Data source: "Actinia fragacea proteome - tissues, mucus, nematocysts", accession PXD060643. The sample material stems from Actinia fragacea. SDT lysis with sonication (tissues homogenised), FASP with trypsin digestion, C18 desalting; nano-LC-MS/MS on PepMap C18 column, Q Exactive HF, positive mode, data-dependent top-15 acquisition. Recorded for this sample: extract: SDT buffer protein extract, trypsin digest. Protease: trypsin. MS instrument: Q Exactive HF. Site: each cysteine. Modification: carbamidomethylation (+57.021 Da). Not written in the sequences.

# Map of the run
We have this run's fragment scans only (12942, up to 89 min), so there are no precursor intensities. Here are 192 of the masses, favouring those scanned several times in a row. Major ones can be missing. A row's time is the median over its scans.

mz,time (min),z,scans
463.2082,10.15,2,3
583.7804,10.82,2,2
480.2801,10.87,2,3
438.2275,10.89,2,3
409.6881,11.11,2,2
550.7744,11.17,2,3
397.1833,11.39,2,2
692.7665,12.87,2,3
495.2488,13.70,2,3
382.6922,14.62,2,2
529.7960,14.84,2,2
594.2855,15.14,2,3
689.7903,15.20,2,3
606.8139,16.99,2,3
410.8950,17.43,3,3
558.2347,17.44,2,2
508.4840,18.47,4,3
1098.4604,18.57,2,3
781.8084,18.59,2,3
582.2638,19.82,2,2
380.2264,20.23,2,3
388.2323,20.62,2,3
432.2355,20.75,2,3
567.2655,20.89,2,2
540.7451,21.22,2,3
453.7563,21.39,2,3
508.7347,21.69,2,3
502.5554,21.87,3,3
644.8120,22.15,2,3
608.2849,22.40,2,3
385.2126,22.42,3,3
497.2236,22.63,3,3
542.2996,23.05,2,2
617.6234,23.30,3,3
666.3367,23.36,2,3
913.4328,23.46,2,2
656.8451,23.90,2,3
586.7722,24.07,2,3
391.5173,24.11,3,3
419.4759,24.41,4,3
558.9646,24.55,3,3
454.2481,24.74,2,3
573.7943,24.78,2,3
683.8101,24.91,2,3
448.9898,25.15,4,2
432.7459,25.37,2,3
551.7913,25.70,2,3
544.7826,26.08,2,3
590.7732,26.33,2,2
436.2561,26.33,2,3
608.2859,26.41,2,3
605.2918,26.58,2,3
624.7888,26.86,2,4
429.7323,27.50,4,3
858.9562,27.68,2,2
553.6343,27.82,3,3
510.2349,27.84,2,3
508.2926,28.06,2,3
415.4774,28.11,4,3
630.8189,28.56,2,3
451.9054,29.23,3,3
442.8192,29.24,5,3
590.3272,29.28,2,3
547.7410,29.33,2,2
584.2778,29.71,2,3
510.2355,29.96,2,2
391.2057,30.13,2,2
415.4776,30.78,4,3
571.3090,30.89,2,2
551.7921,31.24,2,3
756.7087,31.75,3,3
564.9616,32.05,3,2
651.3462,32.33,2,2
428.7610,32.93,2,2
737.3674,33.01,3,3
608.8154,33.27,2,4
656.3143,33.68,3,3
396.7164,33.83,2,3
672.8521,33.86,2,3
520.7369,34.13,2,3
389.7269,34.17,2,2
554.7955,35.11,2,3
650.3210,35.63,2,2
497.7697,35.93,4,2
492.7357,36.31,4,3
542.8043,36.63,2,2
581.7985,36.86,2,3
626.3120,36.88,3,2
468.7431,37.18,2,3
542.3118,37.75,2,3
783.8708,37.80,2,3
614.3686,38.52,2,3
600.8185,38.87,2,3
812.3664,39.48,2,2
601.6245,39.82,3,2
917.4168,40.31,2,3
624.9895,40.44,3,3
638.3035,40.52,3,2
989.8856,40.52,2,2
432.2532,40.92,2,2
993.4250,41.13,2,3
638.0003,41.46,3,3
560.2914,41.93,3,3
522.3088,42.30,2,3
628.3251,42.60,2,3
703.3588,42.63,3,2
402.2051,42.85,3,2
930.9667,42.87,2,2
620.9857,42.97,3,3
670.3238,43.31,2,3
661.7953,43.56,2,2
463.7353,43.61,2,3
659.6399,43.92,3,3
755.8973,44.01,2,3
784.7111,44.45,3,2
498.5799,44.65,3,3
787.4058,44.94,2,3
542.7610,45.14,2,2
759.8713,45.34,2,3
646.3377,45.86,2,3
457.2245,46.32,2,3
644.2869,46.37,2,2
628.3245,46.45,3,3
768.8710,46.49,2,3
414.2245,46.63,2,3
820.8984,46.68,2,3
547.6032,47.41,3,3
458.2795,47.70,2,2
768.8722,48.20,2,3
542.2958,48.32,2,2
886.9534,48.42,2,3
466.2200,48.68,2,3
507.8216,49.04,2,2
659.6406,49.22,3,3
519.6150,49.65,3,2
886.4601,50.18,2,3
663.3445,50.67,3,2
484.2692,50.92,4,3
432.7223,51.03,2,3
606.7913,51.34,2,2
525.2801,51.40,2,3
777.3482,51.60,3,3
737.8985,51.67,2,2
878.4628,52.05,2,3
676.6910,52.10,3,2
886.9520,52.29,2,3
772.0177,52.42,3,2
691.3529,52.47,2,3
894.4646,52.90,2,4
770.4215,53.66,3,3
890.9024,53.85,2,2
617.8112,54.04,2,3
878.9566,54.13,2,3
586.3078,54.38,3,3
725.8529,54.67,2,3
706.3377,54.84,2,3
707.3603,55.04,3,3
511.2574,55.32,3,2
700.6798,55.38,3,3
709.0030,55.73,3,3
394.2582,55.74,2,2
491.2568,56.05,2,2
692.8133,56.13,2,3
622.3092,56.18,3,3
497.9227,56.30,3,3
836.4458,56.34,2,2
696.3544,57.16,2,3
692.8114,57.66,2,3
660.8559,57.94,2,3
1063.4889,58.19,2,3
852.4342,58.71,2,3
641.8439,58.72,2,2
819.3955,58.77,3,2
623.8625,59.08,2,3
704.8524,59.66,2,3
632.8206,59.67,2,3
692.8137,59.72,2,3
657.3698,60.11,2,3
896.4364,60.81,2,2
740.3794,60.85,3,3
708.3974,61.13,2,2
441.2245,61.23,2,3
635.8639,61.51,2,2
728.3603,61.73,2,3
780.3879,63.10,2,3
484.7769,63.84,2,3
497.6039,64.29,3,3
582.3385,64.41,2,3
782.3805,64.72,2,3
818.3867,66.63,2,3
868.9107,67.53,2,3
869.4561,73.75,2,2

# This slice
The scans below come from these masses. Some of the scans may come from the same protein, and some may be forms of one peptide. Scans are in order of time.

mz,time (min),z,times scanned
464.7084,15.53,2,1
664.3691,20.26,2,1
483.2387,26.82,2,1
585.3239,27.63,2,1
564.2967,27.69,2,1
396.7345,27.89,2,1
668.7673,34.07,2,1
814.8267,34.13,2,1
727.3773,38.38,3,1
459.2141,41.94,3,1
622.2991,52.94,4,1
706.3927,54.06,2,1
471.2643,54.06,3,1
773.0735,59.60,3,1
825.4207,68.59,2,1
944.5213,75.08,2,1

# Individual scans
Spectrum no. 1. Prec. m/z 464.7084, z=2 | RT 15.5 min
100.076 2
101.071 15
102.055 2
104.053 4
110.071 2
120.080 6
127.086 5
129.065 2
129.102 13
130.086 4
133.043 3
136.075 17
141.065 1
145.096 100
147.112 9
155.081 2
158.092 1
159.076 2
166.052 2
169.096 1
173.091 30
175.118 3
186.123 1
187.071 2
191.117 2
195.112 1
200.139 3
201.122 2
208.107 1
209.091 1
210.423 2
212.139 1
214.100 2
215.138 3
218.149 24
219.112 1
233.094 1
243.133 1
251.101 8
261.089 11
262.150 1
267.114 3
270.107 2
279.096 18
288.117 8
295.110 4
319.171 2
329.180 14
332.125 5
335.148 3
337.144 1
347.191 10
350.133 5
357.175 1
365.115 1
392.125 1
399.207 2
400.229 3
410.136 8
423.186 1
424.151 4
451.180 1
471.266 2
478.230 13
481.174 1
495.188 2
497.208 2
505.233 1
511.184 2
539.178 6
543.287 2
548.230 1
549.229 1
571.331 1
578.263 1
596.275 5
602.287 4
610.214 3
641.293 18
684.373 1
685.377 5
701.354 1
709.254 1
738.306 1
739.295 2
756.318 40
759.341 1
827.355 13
Labelled peaks: a2 (145.10), y6 (756.32), b2 (173.09), y2 (218.15), y5 (641.29), DY internal (279.10), immonium Y (136.08), y3-H2O (329.18), y1-H2O (129.10), y7 (827.36), y4 (478.23), ME internal (261.09), y3 (347.19), y1 (147.11), DY-CO internal (251.10), b3 (288.12), DYM internal (410.14), DYME internal (539.18), MEA internal (332.13), ADY internal (350.13), y1-NH3 (130.09), YME internal (424.15), immonium M (104.05), YM internal (295.11), YM-CO internal (267.11), y2-H2O (200.14), b2-H2O (155.08), y2-NH3 (201.12), b3-H2O (270.11), AD internal (187.07), immonium E (102.06), AD-CO internal (159.08), YMEA internal (495.19), y6-NH3 (739.30), y6-H2O (738.31), a4 (423.19), ME-CO internal (233.09), ADYM internal (481.17), b4 (451.18)
Candidate peptides: {"TADYMEAK": "confident"}

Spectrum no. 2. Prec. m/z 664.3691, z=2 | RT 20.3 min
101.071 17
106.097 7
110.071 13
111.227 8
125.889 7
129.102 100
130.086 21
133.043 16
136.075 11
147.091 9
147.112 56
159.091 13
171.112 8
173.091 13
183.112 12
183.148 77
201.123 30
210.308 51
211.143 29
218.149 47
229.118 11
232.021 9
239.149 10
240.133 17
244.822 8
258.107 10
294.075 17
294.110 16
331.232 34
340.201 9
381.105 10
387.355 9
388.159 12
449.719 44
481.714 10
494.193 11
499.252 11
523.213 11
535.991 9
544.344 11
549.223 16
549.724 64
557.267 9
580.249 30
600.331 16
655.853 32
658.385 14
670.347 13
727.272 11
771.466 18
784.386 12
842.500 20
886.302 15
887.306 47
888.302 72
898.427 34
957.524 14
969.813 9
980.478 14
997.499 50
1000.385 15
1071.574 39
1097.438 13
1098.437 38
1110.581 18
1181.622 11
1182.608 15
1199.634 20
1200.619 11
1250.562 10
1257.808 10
Labelled peaks: -
Candidate peptides: not identified

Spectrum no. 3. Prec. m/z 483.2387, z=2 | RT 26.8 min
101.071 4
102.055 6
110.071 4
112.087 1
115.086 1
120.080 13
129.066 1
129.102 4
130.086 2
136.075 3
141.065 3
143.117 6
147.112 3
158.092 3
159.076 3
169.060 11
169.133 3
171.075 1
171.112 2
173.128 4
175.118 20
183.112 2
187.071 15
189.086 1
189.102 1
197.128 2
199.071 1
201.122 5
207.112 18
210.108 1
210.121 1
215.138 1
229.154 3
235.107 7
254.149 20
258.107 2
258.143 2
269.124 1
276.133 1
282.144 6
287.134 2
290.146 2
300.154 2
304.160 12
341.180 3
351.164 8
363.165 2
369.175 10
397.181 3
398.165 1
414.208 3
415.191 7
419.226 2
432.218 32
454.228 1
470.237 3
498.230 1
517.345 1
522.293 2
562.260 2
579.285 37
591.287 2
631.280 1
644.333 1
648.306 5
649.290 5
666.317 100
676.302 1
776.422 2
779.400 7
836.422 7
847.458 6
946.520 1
Labelled peaks: y5 (666.32), y4 (579.29), y3 (432.22), y1 (175.12), SF-CO internal (207.11), b2 (187.07), immonium F (120.08), y2 (304.16), b2-H2O (169.06), b4-H2O (369.18), y3-NH3 (415.19), SF internal (235.11), y6 (779.40), y7 (836.42), b3-H2O (282.14), a1 (102.06), GI-CO internal (143.12), y5-H2O (648.31), IS internal (201.12), y5-NH3 (649.29), immonium Q (101.07), IS-CO internal (173.13), y3-H2O (414.21), a2 (159.08), y1-NH3 (158.09), y4-NH3 (562.26), GI internal (171.11), GIS internal (258.14), b3 (300.15), y4^2 (290.15), y2-NH3 (287.13), IS-H2O internal (183.11), QE internal (258.11), SFQ internal (363.17), FQ internal (276.13), immonium R-NH3 (112.09)
Candidate peptides: {"EGISFQER": "confident"}

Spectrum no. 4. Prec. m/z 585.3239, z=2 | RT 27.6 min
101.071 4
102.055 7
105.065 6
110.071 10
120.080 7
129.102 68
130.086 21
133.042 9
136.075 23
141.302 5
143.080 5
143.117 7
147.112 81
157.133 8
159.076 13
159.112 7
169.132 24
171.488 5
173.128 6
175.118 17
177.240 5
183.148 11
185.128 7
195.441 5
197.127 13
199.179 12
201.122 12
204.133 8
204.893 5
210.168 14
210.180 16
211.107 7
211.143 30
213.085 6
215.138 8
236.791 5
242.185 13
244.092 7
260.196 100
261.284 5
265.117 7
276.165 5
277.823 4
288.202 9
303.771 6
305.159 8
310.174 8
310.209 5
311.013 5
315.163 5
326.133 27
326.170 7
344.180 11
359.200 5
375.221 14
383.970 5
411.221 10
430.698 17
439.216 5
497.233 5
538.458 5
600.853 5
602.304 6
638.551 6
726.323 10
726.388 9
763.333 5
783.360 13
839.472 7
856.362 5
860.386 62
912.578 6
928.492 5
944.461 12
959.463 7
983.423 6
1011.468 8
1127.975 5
Labelled peaks: -
Candidate peptides: unidentified

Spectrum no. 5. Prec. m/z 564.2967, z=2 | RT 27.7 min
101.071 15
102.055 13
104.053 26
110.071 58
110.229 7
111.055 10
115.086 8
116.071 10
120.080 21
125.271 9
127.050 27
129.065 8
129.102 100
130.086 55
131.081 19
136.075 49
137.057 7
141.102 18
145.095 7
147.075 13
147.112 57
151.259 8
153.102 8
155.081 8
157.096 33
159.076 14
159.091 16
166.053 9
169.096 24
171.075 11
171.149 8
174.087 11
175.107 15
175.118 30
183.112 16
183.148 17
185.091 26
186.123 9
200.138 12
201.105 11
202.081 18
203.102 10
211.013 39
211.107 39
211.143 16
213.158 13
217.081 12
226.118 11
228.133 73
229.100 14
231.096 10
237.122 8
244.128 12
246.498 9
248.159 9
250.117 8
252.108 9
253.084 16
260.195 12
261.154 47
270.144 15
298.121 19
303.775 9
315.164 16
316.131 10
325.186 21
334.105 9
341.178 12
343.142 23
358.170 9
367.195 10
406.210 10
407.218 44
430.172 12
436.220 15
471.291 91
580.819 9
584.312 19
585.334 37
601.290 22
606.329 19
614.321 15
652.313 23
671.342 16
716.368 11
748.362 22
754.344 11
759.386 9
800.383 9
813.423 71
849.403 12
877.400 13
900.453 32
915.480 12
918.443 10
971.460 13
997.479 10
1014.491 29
Labelled peaks: y1-H2O (129.10), y4 (471.29), b2 (228.13), y7 (813.42), y1 (147.11), y1-NH3 (130.09), y2 (261.15), y7^2 (407.22), b2-NH3 (211.11), y5 (585.33), y8 (900.45), y9 (1014.49), immonium M (104.05), PMN internal (343.14), NPI internal (325.19), SPM-H2O internal (298.12), b3 (315.16), a2 (200.14), NSPM internal (430.17), y2-NH3 (244.13), b7 (754.34), y6 (716.37), y9-NH3 (997.48), SPM internal (316.13)
Candidate peptides: {"INSPMNPINK": "confident"}

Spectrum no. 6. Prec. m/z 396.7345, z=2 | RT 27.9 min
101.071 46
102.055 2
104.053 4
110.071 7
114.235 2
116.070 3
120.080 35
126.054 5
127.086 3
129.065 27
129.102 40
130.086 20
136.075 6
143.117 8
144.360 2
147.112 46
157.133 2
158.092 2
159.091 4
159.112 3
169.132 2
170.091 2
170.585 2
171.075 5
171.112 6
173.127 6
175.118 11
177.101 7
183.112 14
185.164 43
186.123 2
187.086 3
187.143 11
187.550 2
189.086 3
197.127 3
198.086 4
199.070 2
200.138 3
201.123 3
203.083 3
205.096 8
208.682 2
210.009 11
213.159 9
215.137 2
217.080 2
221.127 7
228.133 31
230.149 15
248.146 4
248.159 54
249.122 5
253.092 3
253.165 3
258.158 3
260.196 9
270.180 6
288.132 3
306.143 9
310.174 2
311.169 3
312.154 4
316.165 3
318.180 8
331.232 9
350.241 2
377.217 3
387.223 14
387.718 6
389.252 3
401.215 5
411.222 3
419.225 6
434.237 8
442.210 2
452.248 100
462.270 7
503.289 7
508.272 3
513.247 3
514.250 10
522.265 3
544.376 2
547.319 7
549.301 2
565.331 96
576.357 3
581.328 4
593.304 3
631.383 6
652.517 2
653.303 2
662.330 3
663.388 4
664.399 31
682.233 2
Labelled peaks: y4 (452.25), y5 (565.33), y2 (248.16), y1 (147.11), a2 (101.07), VI-CO internal (185.16), y1-H2O (129.10), immonium F (120.08), b3 (228.13), y6 (664.40), b2 (129.07), y1-NH3 (130.09), y2-H2O (230.15), GFT internal (306.14), VI internal (213.16), GF internal (205.10), AV-CO internal (143.12), y4-H2O (434.24), IGF internal (318.18), FT-CO internal (221.13), y5-H2O (547.32), GF-CO internal (177.10), IGFT internal (419.23), AV internal (171.11), VIG internal (270.18), FT internal (249.12), a3 (200.14), y3-H2O (377.22), GFT-H2O internal (288.13)
Candidate peptides: {"GAVIGFTK": "leaning"}

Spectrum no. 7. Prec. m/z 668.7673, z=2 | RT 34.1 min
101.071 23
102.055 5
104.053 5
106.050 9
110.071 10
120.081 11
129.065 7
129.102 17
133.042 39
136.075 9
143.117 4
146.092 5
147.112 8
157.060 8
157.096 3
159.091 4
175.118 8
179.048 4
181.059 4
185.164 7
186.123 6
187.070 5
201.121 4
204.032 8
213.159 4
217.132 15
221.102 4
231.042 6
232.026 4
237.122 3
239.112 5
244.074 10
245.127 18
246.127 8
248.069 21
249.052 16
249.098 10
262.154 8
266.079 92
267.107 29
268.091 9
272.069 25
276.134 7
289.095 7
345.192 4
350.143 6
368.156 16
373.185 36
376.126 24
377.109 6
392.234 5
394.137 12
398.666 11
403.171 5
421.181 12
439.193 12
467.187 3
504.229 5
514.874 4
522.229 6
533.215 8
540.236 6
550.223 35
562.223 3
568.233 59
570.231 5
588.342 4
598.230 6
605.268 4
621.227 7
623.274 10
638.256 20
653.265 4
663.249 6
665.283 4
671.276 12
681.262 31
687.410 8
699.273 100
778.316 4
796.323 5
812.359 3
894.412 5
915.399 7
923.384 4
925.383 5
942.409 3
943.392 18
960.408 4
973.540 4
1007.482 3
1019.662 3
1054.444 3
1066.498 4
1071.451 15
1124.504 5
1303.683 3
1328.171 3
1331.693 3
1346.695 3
Labelled peaks: b6 (699.27), y2 (266.08), b5 (568.23), immonium C(cam) (133.04), PFQ internal (373.19), b5-H2O (550.22), b6-H2O (681.26), b2 (267.11), y3-H2O (376.13), immonium Q (101.07), y2-H2O (248.07), y5 (638.26), b8 (943.39), PF internal (245.13), b3 (368.16), b9 (1071.45), PF-CO internal (217.13), b4 (439.19), a6 (671.28), b4-H2O (421.18), y3 (394.14), b7^2 (398.67), immonium F (120.08), immonium H (110.07), b2-H2O (249.10), y1 (106.05), PFQC internal (533.22), FQ internal (276.13), a8 (915.40), QC internal (289.10), y5-NH3 (621.23), a5 (540.24), b6^2 (350.14), y3-NH3 (377.11), b7 (796.32), a2 (239.11), b8-H2O (925.38), immonium M (104.05), a1 (102.06), b7-H2O (778.32)
Candidate peptides: {"EHTAEMPFQCS": "confident"}

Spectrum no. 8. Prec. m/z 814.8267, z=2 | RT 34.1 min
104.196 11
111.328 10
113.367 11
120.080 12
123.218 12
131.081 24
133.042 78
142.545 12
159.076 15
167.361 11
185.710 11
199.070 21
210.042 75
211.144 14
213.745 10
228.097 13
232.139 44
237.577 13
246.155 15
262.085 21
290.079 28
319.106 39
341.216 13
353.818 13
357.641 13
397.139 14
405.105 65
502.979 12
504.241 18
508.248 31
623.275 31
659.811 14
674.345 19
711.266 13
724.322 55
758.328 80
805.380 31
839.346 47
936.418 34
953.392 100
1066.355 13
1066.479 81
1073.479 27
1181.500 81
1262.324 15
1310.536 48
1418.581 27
Labelled peaks: y8 (953.39), y9 (1066.48), y10 (1181.50), immonium C(cam) (133.04), CED internal (405.11), y6 (724.32), y11 (1310.54), y7 (839.35), y2 (232.14), b3 (319.11), y4 (508.25), y5 (623.28), CE internal (290.08), a2 (131.08), CE-CO internal (262.09), b2 (159.08), immonium F (120.08)
Candidate peptides: {"SACEDLNDTDFEGR": "confident"}

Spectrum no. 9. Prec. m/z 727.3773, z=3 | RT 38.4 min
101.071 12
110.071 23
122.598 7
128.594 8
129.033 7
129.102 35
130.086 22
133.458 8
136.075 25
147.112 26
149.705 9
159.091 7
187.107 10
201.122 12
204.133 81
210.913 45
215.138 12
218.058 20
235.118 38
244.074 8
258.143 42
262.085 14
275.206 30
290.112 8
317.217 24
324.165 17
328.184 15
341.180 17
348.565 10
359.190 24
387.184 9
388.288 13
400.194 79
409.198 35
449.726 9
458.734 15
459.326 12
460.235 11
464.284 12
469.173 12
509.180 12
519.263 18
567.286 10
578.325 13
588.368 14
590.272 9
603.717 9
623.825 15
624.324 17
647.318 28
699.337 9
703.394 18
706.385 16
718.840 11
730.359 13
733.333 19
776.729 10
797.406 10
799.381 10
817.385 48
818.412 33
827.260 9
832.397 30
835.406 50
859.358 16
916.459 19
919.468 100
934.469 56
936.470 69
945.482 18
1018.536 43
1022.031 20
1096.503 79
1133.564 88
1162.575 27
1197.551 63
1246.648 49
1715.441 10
Labelled peaks: y8 (919.47), y10 (1133.56), y17-NH3^2 (936.47), b9 (934.47), b8 (835.41), y11 (1246.65), b8-H2O (817.39), y9 (1018.54), b2 (235.12), b8-H2O^2 (409.20), y1-H2O (129.10), y7 (818.41), y2 (275.21), b6 (647.32), b11 (1162.58), y1 (147.11), immonium H (110.07), y1-NH3 (130.09), y19^2 (1022.03), b9-H2O (916.46), b5 (519.26), y6 (703.39), y11^2 iso1 (624.32), b6^2 (324.17), VLD internal (328.18), y11^2 (623.83), b9-H2O^2 (458.73), y5 (588.37), b7-H2O (730.36), y3 (388.29), y4 (459.33), VT internal (201.12), immonium Q (101.07), y8^2 (460.24), SV internal (187.11), y10^2 (567.29)
Candidate peptides: {"HPGNIQTSVLDVTDDEAIKK": "confident"}

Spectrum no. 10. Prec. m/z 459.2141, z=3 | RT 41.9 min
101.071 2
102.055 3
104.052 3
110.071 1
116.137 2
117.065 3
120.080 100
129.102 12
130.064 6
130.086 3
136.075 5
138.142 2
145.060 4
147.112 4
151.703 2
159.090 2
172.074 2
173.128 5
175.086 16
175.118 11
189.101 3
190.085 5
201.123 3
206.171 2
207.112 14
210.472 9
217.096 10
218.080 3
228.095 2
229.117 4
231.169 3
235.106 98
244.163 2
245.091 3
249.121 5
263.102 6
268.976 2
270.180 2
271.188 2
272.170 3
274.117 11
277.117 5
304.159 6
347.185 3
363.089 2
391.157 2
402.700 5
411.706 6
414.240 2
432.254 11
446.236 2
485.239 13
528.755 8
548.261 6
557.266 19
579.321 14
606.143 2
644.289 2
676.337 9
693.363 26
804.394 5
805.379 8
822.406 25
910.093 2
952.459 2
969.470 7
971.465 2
Labelled peaks: immonium F (120.08), a2 (235.11), y5 (693.36), y6 (822.41), y9^2 (557.27), y4 (579.32), y7^2 (485.24), y3 (432.25), y1 (175.12), y5-NH3 (676.34), y6-NH3 (805.38), y8^2 (528.76), y7 (969.47), y9-H2O^2 (548.26), y6^2 (411.71), y2 (304.16), b2 (263.10), FE internal (277.12), y6-H2O (804.39), y6-H2O^2 (402.70), FE-CO internal (249.12), GS internal (145.06), GS-CO internal (117.07), immonium E (102.06), y5^2 (347.19), b2-H2O (245.09), y3-H2O (414.24), FEN internal (391.16)
Candidate peptides: {"DFGSFENFKER": "confident"}

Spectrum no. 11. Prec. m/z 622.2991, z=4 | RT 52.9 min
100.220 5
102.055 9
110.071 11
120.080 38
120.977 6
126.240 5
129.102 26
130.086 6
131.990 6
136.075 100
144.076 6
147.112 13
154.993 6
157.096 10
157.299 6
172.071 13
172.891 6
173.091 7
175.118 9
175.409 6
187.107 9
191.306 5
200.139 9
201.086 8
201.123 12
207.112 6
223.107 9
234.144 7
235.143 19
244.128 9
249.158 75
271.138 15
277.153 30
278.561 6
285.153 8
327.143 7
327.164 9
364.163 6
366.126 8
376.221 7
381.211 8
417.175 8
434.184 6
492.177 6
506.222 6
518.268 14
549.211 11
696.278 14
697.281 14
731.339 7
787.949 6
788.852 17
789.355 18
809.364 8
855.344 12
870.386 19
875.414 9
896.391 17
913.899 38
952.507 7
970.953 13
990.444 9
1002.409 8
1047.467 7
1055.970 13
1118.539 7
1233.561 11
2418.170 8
Labelled peaks: immonium Y (136.08), a2 (249.16), immonium F (120.08), y15^2 (913.90), b2 (277.15), y1-H2O (129.10), y14^2 (870.39), y13^2 iso1 (789.36), y13^2 (788.85), VGN internal (271.14), y4 (518.27), y18^2 (1055.97), GN internal (172.07), y1 (147.11), LS internal (201.12), immonium H (110.07), y10 (1233.56), VG internal (157.10), y8 (990.44), immonium E (102.06), DK internal (244.13), y7 (875.41), GNL internal (285.15), y3 (381.21), SYD internal (366.13), y2 (234.14), y12^2 (731.34), y18-NH3^2 (1047.47), b3 (376.22), y9 (1118.54), GN-CO internal (144.08), y1-NH3 (130.09)
Candidate peptides: {"IYVGNLSYDVEDKDLEDHFSK": "confident"}

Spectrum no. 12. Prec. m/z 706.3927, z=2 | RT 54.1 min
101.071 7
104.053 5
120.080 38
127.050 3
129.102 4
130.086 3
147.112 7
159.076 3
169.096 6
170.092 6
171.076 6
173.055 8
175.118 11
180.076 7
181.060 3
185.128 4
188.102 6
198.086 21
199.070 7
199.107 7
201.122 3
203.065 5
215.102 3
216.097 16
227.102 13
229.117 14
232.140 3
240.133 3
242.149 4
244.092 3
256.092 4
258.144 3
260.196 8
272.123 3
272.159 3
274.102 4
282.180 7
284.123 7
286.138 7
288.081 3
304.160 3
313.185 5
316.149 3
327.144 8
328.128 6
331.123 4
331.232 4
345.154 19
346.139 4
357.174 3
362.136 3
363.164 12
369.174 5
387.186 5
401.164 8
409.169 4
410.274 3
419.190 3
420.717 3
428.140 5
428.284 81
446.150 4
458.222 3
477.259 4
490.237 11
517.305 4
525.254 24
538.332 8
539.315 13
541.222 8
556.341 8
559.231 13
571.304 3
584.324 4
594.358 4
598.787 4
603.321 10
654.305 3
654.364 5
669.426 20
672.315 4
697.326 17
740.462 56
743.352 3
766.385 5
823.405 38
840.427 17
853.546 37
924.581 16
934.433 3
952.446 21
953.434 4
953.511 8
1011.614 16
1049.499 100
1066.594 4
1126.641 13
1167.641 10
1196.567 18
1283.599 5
Labelled peaks: y4 (428.28), y7 (740.46), y8 (853.55), y6 (669.43), y9 (924.58), y10 (1011.61), y11 (1126.64), b6 (559.23), y5-NH3 (539.32), y5 (556.34), b4 (401.16), b6-H2O (541.22), y2 (260.20), b2 (173.06), b3 (286.14), immonium Q (101.07), PAL internal (282.18), y1 (147.11), LDSA internal (387.19), ALQ internal (313.19), DSA-H2O internal (256.09), DSA internal (274.10), y1-H2O (129.10), y3 (331.23), b7 (672.32), LDS internal (316.15), y1-NH3 (130.09), a3 (258.14), y4-H2O (410.27), b8 (743.35), SAI internal (272.16), b7-H2O (654.31)
Candidate peptides: {"GDLDSAIALQPALK": "confident"}

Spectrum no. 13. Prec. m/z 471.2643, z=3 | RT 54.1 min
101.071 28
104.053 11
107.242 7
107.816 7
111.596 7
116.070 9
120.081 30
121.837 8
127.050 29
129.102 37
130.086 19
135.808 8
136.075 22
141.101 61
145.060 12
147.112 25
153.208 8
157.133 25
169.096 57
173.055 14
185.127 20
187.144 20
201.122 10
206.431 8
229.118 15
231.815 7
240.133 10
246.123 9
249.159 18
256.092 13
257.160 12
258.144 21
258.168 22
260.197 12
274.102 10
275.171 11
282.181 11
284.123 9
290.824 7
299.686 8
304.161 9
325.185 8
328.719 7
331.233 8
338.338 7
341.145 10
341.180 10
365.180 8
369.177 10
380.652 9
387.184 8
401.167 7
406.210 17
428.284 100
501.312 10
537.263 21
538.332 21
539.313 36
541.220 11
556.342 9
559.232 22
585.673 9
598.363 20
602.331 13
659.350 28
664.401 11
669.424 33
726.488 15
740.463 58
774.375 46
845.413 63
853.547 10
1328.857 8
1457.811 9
Same neutral mass as scan 12, at another charge and at about the same time. Shared peaks include scan 12's y1, y2, y3, y4, y5, y6, y7 and y8.
Labelled peaks: y4 (428.28), y7 (740.46), y1-H2O (129.10), y5-NH3 (539.31), y6 (669.42), immonium Q (101.07), y1 (147.11), b6 (559.23), a3 (258.14), y1-NH3 (130.09), b2 (173.06), DSA-H2O internal (256.09), y2 (260.20), a2 (145.06), PAL internal (282.18), b6-H2O (541.22), DSA internal (274.10), y8 (853.55), y5 (556.34), LDSA internal (387.18), y3 (331.23), b4 (401.17)
Candidate peptides: {"GDLDSAIALQPALK": "confident"}

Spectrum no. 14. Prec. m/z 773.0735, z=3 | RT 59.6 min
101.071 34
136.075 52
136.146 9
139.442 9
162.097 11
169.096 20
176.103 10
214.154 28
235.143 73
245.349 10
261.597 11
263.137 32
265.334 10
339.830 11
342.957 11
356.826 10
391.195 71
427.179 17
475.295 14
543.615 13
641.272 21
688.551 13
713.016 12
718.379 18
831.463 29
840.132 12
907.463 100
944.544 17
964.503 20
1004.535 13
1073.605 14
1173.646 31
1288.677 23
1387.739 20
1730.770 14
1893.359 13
Labelled peaks: y16^2 (907.46), a2 (235.14), b3 (391.20), immonium Y (136.08), immonium Q (101.07), b2 (263.14), y10 (1173.65), y7 (831.46), y11 (1288.68), PAEEVD internal (641.27), PA internal (169.10), y12 (1387.74), y6 (718.38), PAEE internal (427.18), y8 (944.54), y4 (475.30)
Candidate peptides: {"YVQLPAEEVDTQLLQDATRK": "confident"}

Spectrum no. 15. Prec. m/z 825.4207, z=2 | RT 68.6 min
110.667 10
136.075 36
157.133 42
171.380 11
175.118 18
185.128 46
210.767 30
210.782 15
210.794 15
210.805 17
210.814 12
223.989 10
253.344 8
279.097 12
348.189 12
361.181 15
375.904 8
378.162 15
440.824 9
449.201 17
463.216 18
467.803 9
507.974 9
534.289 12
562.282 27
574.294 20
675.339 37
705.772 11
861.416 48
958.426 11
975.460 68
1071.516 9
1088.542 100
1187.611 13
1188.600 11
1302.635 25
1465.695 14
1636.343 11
Labelled peaks: y9 (1088.54), y8 (975.46), y7 (861.42), b2 (185.13), a2 (157.13), y6 (675.34), immonium Y (136.08), b5 (562.28), y11 (1302.64), y5 (574.29), y1 (175.12), b4 (463.22), y3 (361.18), YDV internal (378.16), y12 (1465.70), y10 (1187.61), YD internal (279.10), a5 (534.29), b3 (348.19), y8-NH3 (958.43), y9-NH3 (1071.52)
Candidate peptides: {"AIYDVINWTNVADR": "confident"}

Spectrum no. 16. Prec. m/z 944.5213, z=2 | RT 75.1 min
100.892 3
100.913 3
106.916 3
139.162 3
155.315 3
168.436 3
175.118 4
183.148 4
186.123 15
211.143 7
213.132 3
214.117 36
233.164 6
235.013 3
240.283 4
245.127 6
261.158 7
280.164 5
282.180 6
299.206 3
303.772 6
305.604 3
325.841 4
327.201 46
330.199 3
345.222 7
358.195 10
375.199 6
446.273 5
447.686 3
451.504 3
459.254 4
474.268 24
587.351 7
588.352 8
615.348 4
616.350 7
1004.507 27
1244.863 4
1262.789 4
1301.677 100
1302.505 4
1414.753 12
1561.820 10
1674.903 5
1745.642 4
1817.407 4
Labelled peaks: y12 (1301.68), b3 (327.20), b2 (214.12), y9 (1004.51), b4 (474.27), a2 (186.12), y13 (1414.75), y14 (1561.82), IF internal (261.16), b5 (587.35), LP internal (211.14), y3 (345.22), IF-CO internal (233.16), y15 (1674.90), a4 (446.27), LP-CO internal (183.15), y1 (175.12), a3 (299.21)
Candidate peptides: {"NVIFLPSLPVNSFDVAR": "fairly confident"}

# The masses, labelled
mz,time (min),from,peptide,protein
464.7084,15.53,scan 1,TADYMEAK,ZP domain-containing protein-like (A0A6P8IIX3)
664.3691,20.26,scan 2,no label,-
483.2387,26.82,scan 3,EGISFQER,Protein D2-like (A0A6P8HEJ6)
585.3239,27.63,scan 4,no label,-
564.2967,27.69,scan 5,INSPMNPINK,a variant or close relative of Endothelin-converting enzyme 1-like (A0A6P8HMF6)
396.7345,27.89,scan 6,GAVIGFTK (uncertain),"Dehydrogenase/reductase SDR family member 6 (A0A6P8HG57), if the peptide is right"
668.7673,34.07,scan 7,EHTAEMPFQCS,ZP domain-containing protein-like (A0A6P8IIX3)
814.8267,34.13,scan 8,SACEDLNDTDFEGR,Glycine-rich RNA-binding protein 2-like isoform X1 (A0A6P8ICN3)
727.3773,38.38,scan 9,HPGNIQTSVLDVTDDEAIKK,Dehydrogenase/reductase SDR family member 6 (A0A6P8HG57)
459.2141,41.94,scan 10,DFGSFENFKER,Superoxide dismutase (A0A6P8HSS1)
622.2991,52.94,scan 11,IYVGNLSYDVEDKDLEDHFSK,Glycine-rich RNA-binding protein 2-like isoform X1 (A0A6P8ICN3)
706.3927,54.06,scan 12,GDLDSAIALQPALK,Superoxide dismutase (A0A6P8HSS1)
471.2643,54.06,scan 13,GDLDSAIALQPALK,Superoxide dismutase (A0A6P8HSS1)
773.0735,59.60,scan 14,YVQLPAEEVDTQLLQDATRK,U6 snRNA-associated Sm-like protein LSm2 (A0A6P8H6B6)
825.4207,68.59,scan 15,AIYDVINWTNVADR,Superoxide dismutase (A0A6P8HSS1)
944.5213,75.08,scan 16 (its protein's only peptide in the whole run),NVIFLPSLPVNSFDVAR,Uncharacterized protein LOC116287411 isoform X1 (A0A6P8HBS0) (rests on one peptide)

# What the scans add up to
- Scans 1 and 7: 2 peptides of ZP domain-containing protein-like (LOC116301744, A0A6P8IIX3, Actinia tenebrosa). These scans cover residues 46-53 and 128-138 of its 379 residues.
- Scans 8 and 11: 2 peptides of Glycine-rich RNA-binding protein 2-like isoform X1 (LOC116299050, A0A6P8ICN3, Actinia tenebrosa). These scans cover residues 8-28 and 61-74 of its 180 residues.
- Scans 10, 12, 13 and 15: 3 peptides of Superoxide dismutase (LOC116292528, A0A6P8HSS1, Actinia tenebrosa). These scans cover residues 78-91, 126-136 and 205-218 of its 224 residues.